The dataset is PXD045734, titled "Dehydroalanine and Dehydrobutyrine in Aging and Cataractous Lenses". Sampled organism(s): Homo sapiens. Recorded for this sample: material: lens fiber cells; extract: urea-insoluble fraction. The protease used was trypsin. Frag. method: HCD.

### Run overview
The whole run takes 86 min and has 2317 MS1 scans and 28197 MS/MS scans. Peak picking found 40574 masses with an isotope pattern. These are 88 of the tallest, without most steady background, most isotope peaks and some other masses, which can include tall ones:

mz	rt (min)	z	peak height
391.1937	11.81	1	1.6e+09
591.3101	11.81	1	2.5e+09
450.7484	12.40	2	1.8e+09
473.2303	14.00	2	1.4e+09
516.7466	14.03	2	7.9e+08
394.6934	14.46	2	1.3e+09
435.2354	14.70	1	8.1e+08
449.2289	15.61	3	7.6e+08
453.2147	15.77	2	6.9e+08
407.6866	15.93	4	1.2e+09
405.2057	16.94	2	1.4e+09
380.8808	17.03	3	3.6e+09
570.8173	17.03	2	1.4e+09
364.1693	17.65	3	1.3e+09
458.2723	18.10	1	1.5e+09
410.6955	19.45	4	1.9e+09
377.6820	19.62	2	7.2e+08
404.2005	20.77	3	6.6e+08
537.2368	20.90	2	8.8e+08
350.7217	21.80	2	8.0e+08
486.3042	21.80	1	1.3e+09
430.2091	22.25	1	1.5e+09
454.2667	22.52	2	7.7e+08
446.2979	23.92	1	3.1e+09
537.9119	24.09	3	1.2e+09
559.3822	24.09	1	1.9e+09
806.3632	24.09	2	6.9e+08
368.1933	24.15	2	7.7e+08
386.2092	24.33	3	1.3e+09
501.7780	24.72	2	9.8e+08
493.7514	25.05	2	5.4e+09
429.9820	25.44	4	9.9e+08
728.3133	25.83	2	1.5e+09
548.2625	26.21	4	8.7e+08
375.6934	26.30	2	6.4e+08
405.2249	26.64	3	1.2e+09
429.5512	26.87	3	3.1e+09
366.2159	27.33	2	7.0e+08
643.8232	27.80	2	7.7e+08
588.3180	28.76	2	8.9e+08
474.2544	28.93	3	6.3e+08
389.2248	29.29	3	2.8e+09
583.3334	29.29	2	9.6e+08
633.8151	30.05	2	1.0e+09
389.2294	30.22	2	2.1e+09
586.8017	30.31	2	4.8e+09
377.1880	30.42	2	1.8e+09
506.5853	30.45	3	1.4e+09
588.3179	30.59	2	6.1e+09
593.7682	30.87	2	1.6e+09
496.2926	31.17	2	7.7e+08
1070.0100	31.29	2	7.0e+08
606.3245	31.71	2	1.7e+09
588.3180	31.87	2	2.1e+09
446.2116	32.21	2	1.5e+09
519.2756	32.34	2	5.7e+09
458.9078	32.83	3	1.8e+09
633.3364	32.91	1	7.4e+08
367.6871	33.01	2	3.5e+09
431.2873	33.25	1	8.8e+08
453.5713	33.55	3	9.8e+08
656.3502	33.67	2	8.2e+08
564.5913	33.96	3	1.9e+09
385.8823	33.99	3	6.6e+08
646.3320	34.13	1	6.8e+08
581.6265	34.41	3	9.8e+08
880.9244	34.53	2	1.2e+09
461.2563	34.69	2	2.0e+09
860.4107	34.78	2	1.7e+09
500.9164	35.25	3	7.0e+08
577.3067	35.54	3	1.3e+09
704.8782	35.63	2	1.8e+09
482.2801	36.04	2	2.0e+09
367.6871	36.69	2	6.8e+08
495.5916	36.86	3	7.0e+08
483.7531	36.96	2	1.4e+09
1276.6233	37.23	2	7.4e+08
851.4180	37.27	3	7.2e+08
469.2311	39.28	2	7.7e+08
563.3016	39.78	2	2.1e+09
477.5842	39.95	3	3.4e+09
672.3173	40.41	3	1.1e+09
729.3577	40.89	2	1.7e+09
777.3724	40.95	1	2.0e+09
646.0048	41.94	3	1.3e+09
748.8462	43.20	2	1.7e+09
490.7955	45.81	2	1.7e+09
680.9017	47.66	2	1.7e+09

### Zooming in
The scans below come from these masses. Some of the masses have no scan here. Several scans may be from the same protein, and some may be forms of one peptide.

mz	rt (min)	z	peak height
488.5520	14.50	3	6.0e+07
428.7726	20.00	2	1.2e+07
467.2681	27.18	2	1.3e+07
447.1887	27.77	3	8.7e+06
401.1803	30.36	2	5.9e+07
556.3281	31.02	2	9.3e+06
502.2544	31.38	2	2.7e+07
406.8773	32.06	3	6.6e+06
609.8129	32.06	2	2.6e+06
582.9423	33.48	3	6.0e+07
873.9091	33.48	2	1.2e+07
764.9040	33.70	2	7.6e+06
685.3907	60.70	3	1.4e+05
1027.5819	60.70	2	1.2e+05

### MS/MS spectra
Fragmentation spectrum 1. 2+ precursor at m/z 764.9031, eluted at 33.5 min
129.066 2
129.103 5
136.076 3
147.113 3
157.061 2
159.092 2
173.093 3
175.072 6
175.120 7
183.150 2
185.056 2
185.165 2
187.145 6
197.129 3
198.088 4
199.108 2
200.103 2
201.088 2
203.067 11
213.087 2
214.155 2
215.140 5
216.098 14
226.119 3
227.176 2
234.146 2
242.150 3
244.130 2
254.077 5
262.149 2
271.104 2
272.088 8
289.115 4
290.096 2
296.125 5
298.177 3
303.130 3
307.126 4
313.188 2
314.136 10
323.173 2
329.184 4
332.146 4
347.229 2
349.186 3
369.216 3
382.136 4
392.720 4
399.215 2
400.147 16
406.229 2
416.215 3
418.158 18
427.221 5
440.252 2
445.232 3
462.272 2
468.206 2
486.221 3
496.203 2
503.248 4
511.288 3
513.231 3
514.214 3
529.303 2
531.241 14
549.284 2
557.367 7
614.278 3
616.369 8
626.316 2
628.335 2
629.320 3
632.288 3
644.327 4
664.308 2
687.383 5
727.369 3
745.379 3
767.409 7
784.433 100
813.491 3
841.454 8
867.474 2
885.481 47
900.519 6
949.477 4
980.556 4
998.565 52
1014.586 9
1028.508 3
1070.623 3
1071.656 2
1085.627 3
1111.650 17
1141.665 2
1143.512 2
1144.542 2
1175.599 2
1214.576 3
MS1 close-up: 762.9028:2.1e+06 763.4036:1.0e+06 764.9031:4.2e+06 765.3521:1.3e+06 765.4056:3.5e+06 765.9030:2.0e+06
Ranking:
- DSSQILTPPQLSSR 0.99
Fragment ions:
mz,ion
175.120,y1
262.149,y2
349.186,y3
462.272,y4
687.383,y6
784.433,y7
392.720,y7²⁺
885.481,y8
998.565,y9
1111.650,y10
203.067,b2
290.096,b3
418.158,b4
531.241,b5
644.327,b6
745.379,b7
767.409,y7-NH3
867.474,y8-H2O
980.556,y9-H2O
185.056,b2-H2O
272.088,b3-H2O
400.147,b4-H2O
513.231,b5-H2O
514.214,b5-NH3
626.316,b6-H2O
727.369,b7-H2O
175.072,a2
503.248,a5
187.145,int. LT-CO
197.129,int. LT-H2O
198.088,int. SQ-H2O
199.108,int. TP
214.155,int. QI-CO
215.140,int. LT
216.098,int. SQ
226.119,int. PQ
227.176,int. IL
242.150,int. QI
303.130,int. SSQ
323.173,int. PPQ
329.184,int. SQI
416.215,int. SSQI

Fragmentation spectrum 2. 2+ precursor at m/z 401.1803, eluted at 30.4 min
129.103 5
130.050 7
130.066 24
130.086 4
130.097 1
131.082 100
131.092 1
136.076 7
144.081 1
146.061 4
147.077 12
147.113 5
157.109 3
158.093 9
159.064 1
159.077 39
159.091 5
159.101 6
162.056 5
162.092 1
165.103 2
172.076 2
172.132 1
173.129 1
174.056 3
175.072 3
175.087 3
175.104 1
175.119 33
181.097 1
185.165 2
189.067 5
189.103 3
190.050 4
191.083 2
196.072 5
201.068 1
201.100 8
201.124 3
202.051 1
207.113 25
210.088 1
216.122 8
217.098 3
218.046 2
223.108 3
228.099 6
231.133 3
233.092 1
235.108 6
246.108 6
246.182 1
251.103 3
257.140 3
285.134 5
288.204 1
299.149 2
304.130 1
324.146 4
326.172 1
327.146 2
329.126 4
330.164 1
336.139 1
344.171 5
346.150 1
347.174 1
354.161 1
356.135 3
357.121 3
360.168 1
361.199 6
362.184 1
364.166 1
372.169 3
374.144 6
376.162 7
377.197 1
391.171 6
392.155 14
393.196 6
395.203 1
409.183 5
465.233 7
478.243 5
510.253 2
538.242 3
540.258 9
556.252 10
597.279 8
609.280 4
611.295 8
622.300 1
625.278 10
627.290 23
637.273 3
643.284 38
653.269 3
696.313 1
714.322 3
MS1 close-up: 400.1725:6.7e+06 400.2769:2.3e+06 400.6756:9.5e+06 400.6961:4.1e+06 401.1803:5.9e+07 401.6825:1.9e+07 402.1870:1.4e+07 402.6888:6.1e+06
Ranking:
- ASSS(+79.97)TLR 0.55
Fragment ions:
mz,ion
175.119,y1
288.204,y2
556.252,y4
643.284,y5
159.077,b2
246.108,b3
157.109,y1-H2O
158.093,y1-NH3
538.242,y4-H2O
625.278,y5-H2O
228.099,b3-H2O
131.082,a2
147.077,int. SS-CO
175.072,int. SS

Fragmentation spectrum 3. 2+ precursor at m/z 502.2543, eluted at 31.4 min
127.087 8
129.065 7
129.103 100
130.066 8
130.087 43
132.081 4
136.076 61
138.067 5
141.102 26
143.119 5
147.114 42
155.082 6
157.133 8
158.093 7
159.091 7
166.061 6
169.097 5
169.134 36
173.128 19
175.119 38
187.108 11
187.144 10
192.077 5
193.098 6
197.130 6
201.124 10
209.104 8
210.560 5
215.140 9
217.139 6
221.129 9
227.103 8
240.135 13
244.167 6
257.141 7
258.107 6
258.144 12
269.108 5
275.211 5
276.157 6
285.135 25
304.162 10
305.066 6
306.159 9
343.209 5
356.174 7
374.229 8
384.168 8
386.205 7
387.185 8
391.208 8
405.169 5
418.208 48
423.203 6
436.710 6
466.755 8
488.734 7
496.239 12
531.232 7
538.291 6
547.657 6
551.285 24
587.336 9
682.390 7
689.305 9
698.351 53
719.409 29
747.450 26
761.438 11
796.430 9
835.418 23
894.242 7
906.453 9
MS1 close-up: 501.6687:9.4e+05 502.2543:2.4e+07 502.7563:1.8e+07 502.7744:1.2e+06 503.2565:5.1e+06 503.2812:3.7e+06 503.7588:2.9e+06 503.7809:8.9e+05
Ranking:
- PAHFFQEK 0.99
Fragment ions:
mz,ion
147.114,y1
276.157,y2
551.285,y4
698.351,y5
835.418,y6
418.208,y6²⁺
906.453,y7
169.097,b2
306.159,b3
129.103,y1-H2O
130.087,y1-NH3
258.144,y2-H2O
386.205,y3-H2O
387.185,y3-NH3
356.174,b6-NH3²⁺
141.102,a2
423.203,int. FFQ

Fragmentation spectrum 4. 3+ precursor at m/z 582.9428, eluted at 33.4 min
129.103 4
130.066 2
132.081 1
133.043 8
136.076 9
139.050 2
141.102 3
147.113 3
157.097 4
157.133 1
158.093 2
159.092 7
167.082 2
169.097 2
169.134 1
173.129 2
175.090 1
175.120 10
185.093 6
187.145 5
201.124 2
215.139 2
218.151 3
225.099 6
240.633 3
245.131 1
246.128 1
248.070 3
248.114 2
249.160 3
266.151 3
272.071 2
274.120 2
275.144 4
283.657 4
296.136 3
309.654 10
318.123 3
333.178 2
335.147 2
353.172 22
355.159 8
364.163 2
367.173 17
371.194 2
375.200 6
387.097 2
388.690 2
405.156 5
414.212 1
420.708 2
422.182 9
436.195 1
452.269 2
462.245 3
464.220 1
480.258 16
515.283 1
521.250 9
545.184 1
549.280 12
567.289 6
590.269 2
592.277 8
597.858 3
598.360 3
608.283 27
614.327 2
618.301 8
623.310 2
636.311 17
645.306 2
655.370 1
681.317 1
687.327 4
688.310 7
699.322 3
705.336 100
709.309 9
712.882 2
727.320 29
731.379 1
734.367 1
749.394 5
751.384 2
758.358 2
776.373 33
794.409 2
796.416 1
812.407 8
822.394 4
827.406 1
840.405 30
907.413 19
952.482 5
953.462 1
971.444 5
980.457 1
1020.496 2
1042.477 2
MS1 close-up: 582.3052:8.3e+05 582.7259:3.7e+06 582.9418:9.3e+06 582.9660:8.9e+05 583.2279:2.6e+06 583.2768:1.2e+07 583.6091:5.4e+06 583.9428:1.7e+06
Ranking:
- HSAALSC(+57.02)LMAPSVSC(+57.02)R 0.99
Fragment ions:
mz,ion
175.120,y1
335.147,y2
422.182,y3
521.250,y4
608.283,y5
705.336,y6
353.172,y6²⁺
776.373,y7
388.690,y7²⁺
907.413,y8
1020.496,y9
225.099,b2
296.136,b3
367.173,b4
480.258,b5
240.633,b5²⁺
567.289,b6
727.320,b7
364.163,b7²⁺
840.405,b8
420.708,b8²⁺
971.444,b9
1042.477,b10
158.093,y1-NH3
318.123,y2-NH3
405.156,y3-NH3
590.269,y5-H2O
687.327,y6-H2O
688.310,y6-NH3
758.358,y7-H2O
462.245,b5-H2O
549.280,b6-H2O
275.144,b6-H2O²⁺
709.309,b7-H2O
355.159,b7-H2O²⁺
822.394,b8-H2O
699.322,a7
812.407,a8
141.102,int. AP-CO
157.097,int. PS-CO
167.082,int. PS-H2O
169.097,int. AP
173.129,int. LS-CO
185.093,int. PS
201.124,int. LS
245.131,int. LM
246.128,int. C(+57.02)L-CO
248.070,int. SC(+57.02)
274.120,int. C(+57.02)L
371.194,int. PSVS
133.043,Imm-C(cam)

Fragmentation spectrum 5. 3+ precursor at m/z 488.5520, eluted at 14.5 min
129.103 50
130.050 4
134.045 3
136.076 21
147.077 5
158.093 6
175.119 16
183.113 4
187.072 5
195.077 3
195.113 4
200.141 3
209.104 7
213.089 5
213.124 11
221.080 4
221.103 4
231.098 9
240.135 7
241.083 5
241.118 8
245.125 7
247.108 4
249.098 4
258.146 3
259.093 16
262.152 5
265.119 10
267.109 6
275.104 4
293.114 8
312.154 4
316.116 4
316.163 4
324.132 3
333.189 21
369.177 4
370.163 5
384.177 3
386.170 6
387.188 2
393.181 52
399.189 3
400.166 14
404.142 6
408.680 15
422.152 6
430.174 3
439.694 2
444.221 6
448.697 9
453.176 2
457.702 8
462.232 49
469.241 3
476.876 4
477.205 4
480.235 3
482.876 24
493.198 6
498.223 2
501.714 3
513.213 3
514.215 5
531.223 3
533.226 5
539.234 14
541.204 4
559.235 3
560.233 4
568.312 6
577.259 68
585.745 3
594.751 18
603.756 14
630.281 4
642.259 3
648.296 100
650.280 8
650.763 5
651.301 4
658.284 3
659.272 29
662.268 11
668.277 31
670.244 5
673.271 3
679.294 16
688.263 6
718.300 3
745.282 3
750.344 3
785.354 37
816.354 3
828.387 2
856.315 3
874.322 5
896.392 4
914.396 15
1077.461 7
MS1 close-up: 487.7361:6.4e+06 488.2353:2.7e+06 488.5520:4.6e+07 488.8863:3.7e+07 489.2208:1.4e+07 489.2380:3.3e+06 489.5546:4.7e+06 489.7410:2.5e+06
Ranking:
- KEQ(+0.98)YEHADEASR 0.99
Fragment ions:
mz,ion
175.119,y1
262.152,y2
333.189,y3
462.232,y4
577.259,y5
648.296,y6
785.354,y7
393.181,y7²⁺
914.396,y8
457.702,y8²⁺
1077.461,y9
539.234,y9²⁺
603.756,y10²⁺
668.277,y11²⁺
258.146,b2
387.188,b3
679.294,b5
816.354,b6
408.680,b6²⁺
501.714,b8²⁺
158.093,y1-NH3
245.125,y2-NH3
316.163,y3-NH3
444.221,y4-H2O
560.233,y5-NH3
630.281,y6-H2O
384.177,y7-H2O²⁺
896.392,y8-H2O
448.697,y8-H2O²⁺
594.751,y10-H2O²⁺
659.272,y11-H2O²⁺
240.135,b2-H2O
241.118,b2-NH3
369.177,b3-H2O
370.163,b3-NH3
533.226,b4-NH3
662.268,b5-NH3
400.166,b6-NH3²⁺
493.198,b8-NH3²⁺
651.301,a5
482.876,precursor-NH3³⁺
187.072,int. AD
209.104,int. HA
231.098,int. EQ(+0.98)-CO
241.083,int. EQ(+0.98)-H2O
249.098,int. EH-H2O
259.093,int. EQ(+0.98)
265.119,int. Q(+0.98)Y-CO
267.109,int. EH
293.114,int. Q(+0.98)Y
316.116,int. ADE
324.132,int. HAD
430.174,int. YEH
453.176,int. EHAD
136.076,Imm-Y

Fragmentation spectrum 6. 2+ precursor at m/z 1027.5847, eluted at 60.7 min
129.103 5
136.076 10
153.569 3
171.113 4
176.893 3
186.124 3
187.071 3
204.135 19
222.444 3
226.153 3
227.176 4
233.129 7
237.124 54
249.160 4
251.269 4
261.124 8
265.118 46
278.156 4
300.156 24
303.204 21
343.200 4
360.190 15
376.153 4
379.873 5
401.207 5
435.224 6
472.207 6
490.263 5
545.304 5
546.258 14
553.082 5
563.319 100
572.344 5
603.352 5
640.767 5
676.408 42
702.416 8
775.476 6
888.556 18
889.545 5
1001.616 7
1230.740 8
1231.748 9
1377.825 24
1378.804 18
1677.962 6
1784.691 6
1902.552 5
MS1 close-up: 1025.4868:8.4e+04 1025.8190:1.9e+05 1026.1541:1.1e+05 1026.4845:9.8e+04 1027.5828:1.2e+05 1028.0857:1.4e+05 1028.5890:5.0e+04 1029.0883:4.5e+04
Ranking:
- TYIGEIFTQILVLPYVGK 0.99
Fragment ions:
mz,ion
204.135,y2
303.204,y3
563.319,y5
676.408,y6
775.476,y7
888.556,y8
1230.740,y11
1377.825,y12
265.118,b2
435.224,b4
129.103,y1-H2O
186.124,y2-H2O
360.190,b3-H2O
546.258,b5-H2O
237.124,a2
171.113,int. IG
187.071,int. GE
227.176,int. IL
233.129,int. PY-CO
261.124,int. PY
300.156,int. IGE
343.200,int. TQI
136.076,Imm-Y
1231.748,y11 M+1

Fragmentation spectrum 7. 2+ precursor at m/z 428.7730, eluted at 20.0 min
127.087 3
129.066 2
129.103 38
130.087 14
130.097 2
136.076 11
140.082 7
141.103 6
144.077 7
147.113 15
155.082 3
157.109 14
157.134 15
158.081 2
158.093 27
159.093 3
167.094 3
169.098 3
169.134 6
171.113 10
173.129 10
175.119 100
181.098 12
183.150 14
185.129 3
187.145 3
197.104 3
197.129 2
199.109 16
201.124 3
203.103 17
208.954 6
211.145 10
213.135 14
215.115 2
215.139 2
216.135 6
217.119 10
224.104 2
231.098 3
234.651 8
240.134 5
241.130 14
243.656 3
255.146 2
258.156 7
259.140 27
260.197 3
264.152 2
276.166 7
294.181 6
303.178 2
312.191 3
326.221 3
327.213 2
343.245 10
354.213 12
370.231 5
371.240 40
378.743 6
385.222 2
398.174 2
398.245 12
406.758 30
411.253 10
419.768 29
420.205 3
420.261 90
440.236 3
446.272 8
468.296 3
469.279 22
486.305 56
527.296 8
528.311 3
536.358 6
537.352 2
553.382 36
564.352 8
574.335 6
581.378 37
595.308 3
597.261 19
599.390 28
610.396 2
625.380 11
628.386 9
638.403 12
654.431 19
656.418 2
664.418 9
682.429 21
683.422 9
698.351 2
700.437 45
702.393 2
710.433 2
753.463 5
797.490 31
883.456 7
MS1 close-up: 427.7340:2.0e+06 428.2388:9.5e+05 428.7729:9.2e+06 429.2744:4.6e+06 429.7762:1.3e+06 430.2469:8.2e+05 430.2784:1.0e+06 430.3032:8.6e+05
Ranking:
- RTLPLTR 0.70
Fragment ions:
mz,ion
175.119,y1
276.166,y2
486.305,y4
243.656,y4²⁺
599.390,y5
700.437,y6
258.156,b2
371.240,b3
468.296,b4
234.651,b4²⁺
581.378,b5
682.429,b6
157.109,y1-H2O
158.093,y1-NH3
259.140,y2-NH3
469.279,y4-NH3
241.130,b2-NH3
354.213,b3-NH3
564.352,b5-NH3
664.418,b6-H2O
343.245,a3
553.382,a5
654.431,a6
419.768,precursor-H2O²⁺
420.261,precursor-NH3²⁺
183.150,int. LP-CO
187.145,int. TL-CO
197.129,int. TL-H2O
211.145,int. LP
215.139,int. TL
294.181,int. TLP-H2O
312.191,int. TLP

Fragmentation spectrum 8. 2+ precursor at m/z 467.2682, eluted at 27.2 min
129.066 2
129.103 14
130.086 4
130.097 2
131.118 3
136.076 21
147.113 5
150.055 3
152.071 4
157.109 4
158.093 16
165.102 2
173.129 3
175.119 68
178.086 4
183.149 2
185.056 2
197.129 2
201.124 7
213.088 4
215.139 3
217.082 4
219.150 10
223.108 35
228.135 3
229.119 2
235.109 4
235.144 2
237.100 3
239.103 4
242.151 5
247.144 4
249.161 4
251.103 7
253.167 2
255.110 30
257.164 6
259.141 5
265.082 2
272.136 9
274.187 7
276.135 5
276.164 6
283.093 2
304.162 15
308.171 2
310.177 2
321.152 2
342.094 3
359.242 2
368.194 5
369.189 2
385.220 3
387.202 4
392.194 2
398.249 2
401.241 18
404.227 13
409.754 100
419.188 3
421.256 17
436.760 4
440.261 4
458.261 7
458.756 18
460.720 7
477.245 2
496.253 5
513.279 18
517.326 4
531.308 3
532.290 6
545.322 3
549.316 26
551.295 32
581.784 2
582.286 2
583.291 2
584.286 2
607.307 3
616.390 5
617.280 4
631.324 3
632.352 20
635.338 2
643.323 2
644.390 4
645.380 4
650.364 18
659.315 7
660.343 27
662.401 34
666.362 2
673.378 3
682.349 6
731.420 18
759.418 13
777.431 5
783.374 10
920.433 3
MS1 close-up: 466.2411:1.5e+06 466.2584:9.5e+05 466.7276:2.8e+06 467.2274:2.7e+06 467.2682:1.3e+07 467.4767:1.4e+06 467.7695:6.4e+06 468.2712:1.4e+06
Ranking:
- N(+0.98)RLQFVR 0.99
Fragment ions:
mz,ion
175.119,y1
274.187,y2
421.256,y3
549.316,y4
662.401,y5
409.754,y6²⁺
272.136,b2
385.220,b3
513.279,b4
660.343,b5
759.418,b6
157.109,y1-H2O
158.093,y1-NH3
257.164,y2-NH3
404.227,y3-NH3
531.308,y4-H2O
532.290,y4-NH3
401.241,y6-NH3²⁺
255.110,b2-NH3
368.194,b3-NH3
496.253,b4-NH3
643.323,b5-NH3
632.352,a5
731.420,a6
458.261,precursor-H2O²⁺
458.756,precursor-NH3²⁺
219.150,int. FV-CO
242.151,int. LQ
247.144,int. FV
276.135,int. QF
398.249,int. RLQ
545.322,int. RLQF

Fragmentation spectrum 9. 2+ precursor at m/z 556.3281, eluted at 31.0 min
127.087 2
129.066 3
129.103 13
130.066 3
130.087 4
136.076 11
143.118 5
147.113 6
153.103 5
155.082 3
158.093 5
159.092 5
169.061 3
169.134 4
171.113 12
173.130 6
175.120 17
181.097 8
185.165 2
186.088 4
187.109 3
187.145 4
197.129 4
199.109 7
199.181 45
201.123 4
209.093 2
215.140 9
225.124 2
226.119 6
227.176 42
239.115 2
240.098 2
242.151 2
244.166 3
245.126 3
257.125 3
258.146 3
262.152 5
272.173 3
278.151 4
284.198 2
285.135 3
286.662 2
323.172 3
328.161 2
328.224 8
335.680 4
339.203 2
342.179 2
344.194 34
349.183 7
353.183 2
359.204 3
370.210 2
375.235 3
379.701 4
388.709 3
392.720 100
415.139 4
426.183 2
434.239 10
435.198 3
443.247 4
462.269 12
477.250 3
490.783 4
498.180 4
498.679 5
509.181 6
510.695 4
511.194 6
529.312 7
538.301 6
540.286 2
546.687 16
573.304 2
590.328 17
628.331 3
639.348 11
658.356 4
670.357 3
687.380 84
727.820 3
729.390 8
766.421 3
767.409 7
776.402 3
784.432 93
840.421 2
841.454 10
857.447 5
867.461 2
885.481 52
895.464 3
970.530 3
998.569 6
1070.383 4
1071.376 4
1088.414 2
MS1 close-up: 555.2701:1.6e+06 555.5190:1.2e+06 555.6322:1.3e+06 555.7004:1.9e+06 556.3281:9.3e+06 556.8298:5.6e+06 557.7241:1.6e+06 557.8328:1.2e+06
Compared with scan 1, the neutral mass is about 417.15 Da lighter. Recurring here: scan 1's y2, y3, y4, y6, y7, y7²⁺, y8 and y9. Moved by the same mass: scan 1's b6 to 227.176 (b2 here), b7 to 328.224 (b3 here).
Ranking:
- ILTPPQLSSR 0.99
Fragment ions:
mz,ion
175.120,y1
262.152,y2
349.183,y3
462.269,y4
590.328,y5
687.380,y6
344.194,y6²⁺
784.432,y7
392.720,y7²⁺
885.481,y8
443.247,y8²⁺
998.569,y9
227.176,b2
328.224,b3
158.093,y1-NH3
245.126,y2-NH3
573.304,y5-NH3
286.662,y5-H2O²⁺
670.357,y6-NH3
335.680,y6-NH3²⁺
766.421,y7-H2O
767.409,y7-NH3
434.239,y8-H2O²⁺
490.783,y9-H2O²⁺
199.181,a2
171.113,int. TP-CO
173.130,int. LS-CO
181.097,int. TP-H2O
187.145,int. LT-CO
197.129,int. LT-H2O
199.109,int. TP
201.123,int. LS
215.140,int. LT
226.119,int. PQ
242.151,int. QL
323.172,int. PPQ
339.203,int. PQL

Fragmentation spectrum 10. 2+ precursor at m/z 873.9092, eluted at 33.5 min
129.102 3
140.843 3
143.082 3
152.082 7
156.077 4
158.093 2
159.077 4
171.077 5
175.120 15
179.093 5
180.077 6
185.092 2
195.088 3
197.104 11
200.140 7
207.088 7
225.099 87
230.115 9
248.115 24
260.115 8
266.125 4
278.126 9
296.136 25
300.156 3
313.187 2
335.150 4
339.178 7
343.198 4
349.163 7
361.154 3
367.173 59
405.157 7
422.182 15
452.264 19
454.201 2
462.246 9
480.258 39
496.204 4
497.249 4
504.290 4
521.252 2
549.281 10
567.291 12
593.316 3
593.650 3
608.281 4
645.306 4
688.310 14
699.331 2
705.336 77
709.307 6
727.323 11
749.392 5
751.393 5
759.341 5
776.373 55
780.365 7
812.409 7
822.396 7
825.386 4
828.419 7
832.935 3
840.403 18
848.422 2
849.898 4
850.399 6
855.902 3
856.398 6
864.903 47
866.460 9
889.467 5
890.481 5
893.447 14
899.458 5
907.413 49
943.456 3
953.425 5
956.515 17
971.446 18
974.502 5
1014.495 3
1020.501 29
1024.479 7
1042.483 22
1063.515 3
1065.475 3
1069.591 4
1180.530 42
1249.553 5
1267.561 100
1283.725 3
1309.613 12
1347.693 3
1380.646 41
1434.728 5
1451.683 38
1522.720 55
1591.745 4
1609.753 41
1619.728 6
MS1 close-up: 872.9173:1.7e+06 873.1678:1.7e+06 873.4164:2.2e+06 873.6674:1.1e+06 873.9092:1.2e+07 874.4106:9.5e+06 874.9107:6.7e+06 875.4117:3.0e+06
The same neutral mass as scan 4, in a different charge state and at about the same time. Shared peaks include scan 4's y2, y3, y4, y5, y6, y7, y8 and y9.
Ranking:
- HSAALSC(+57.02)LMAPSVSC(+57.02)R 0.99
Fragment ions:
mz,ion
175.120,y1
335.150,y2
422.182,y3
521.252,y4
608.281,y5
705.336,y6
776.373,y7
907.413,y8
1020.501,y9
1180.530,y10
1267.561,y11
1380.646,y12
1451.683,y13
1522.720,y14
1609.753,y15
225.099,b2
296.136,b3
367.173,b4
480.258,b5
567.291,b6
727.323,b7
840.403,b8
971.446,b9
1042.483,b10
158.093,y1-NH3
405.157,y3-NH3
688.310,y6-NH3
759.341,y7-NH3
1249.553,y11-H2O
1591.745,y15-H2O
207.088,b2-H2O
278.126,b3-H2O
349.163,b4-H2O
462.246,b5-H2O
549.281,b6-H2O
709.307,b7-H2O
822.396,b8-H2O
1024.479,b10-H2O
197.104,a2
339.178,a4
452.264,a5
812.409,a8
943.456,a9
864.903,precursor-H2O²⁺
143.082,int. AA
159.077,int. SA
185.092,int. PS
230.115,int. SAA
343.198,int. SAAL
361.154,int. LSC(+57.02)

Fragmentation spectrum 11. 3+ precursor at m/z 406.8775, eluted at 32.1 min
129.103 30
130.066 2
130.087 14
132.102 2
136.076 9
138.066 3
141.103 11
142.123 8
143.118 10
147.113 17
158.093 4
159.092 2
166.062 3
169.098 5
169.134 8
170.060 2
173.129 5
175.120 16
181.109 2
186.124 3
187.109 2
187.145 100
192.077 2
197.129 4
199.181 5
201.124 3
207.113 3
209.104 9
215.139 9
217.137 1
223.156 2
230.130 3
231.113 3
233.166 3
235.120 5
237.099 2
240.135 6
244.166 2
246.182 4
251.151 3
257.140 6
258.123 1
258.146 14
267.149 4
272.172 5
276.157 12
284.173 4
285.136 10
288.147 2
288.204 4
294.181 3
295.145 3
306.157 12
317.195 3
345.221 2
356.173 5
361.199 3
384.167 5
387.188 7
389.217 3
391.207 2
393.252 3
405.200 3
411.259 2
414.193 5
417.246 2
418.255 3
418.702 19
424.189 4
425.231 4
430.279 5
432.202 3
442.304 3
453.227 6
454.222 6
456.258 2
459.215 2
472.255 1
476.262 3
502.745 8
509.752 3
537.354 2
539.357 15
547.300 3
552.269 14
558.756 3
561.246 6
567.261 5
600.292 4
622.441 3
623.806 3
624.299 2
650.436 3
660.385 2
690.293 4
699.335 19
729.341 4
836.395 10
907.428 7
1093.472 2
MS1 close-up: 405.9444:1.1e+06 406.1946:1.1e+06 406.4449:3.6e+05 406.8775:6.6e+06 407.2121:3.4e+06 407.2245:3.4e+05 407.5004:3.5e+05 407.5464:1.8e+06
Ranking:
- TIPAHFFQ(+0.98)EK 0.99
Fragment ions:
mz,ion
147.113,y1
276.157,y2
405.200,y3
552.269,y4
699.335,y5
836.395,y6
418.702,y6²⁺
907.428,y7
454.222,y7²⁺
502.745,y8²⁺
215.139,b2
129.103,y1-H2O
130.087,y1-NH3
258.146,y2-H2O
387.188,y3-H2O
197.129,b2-H2O
294.181,b3-H2O
187.145,a2
141.103,int. PA-CO
169.098,int. PA
181.109,int. AH-CO
209.104,int. AH
257.140,int. HF-CO
267.149,int. FF-CO
285.136,int. HF
295.145,int. FF
306.157,int. PAH
356.173,int. AHF
424.189,int. FFQ(+0.98)
432.202,int. HFF
453.227,int. PAHF
561.246,int. HFFQ(+0.98)
600.292,int. PAHFF
729.341,int. PAHFFQ(+0.98)

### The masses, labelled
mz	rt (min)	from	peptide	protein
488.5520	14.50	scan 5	KEQ(+0.98)YEHADEASR	BFSP1
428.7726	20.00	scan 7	RTLPLTR (uncertain)	-
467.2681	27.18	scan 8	N(+0.98)RLQFVR	LGSN
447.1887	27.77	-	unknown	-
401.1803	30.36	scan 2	ASSS(+79.97)TLR (uncertain)	-
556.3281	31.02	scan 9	ILTPPQLSSR	LGSN
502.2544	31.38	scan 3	PAHFFQEK	LGSN
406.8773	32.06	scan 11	TIPAHFFQ(+0.98)EK	LGSN
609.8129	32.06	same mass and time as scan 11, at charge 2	TIPAHFFQ(+0.98)EK	LGSN
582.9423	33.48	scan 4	HSAALSC(+57.02)LMAPSVSC(+57.02)R	LGSN
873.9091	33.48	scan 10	HSAALSC(+57.02)LMAPSVSC(+57.02)R	LGSN
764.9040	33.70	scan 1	DSSQILTPPQLSSR	LGSN
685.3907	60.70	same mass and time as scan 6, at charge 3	TYIGEIFTQILVLPYVGK	SERPINB6
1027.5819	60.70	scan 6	TYIGEIFTQILVLPYVGK	SERPINB6

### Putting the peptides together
- Scans 1, 3, 4, 8, 9, 10 and 11: 6 peptides of Lengsin (LGSN, Q5TDP6). These scans cover residues 59-72, 83-89, 103-112 and 351-366 of its 509 residues.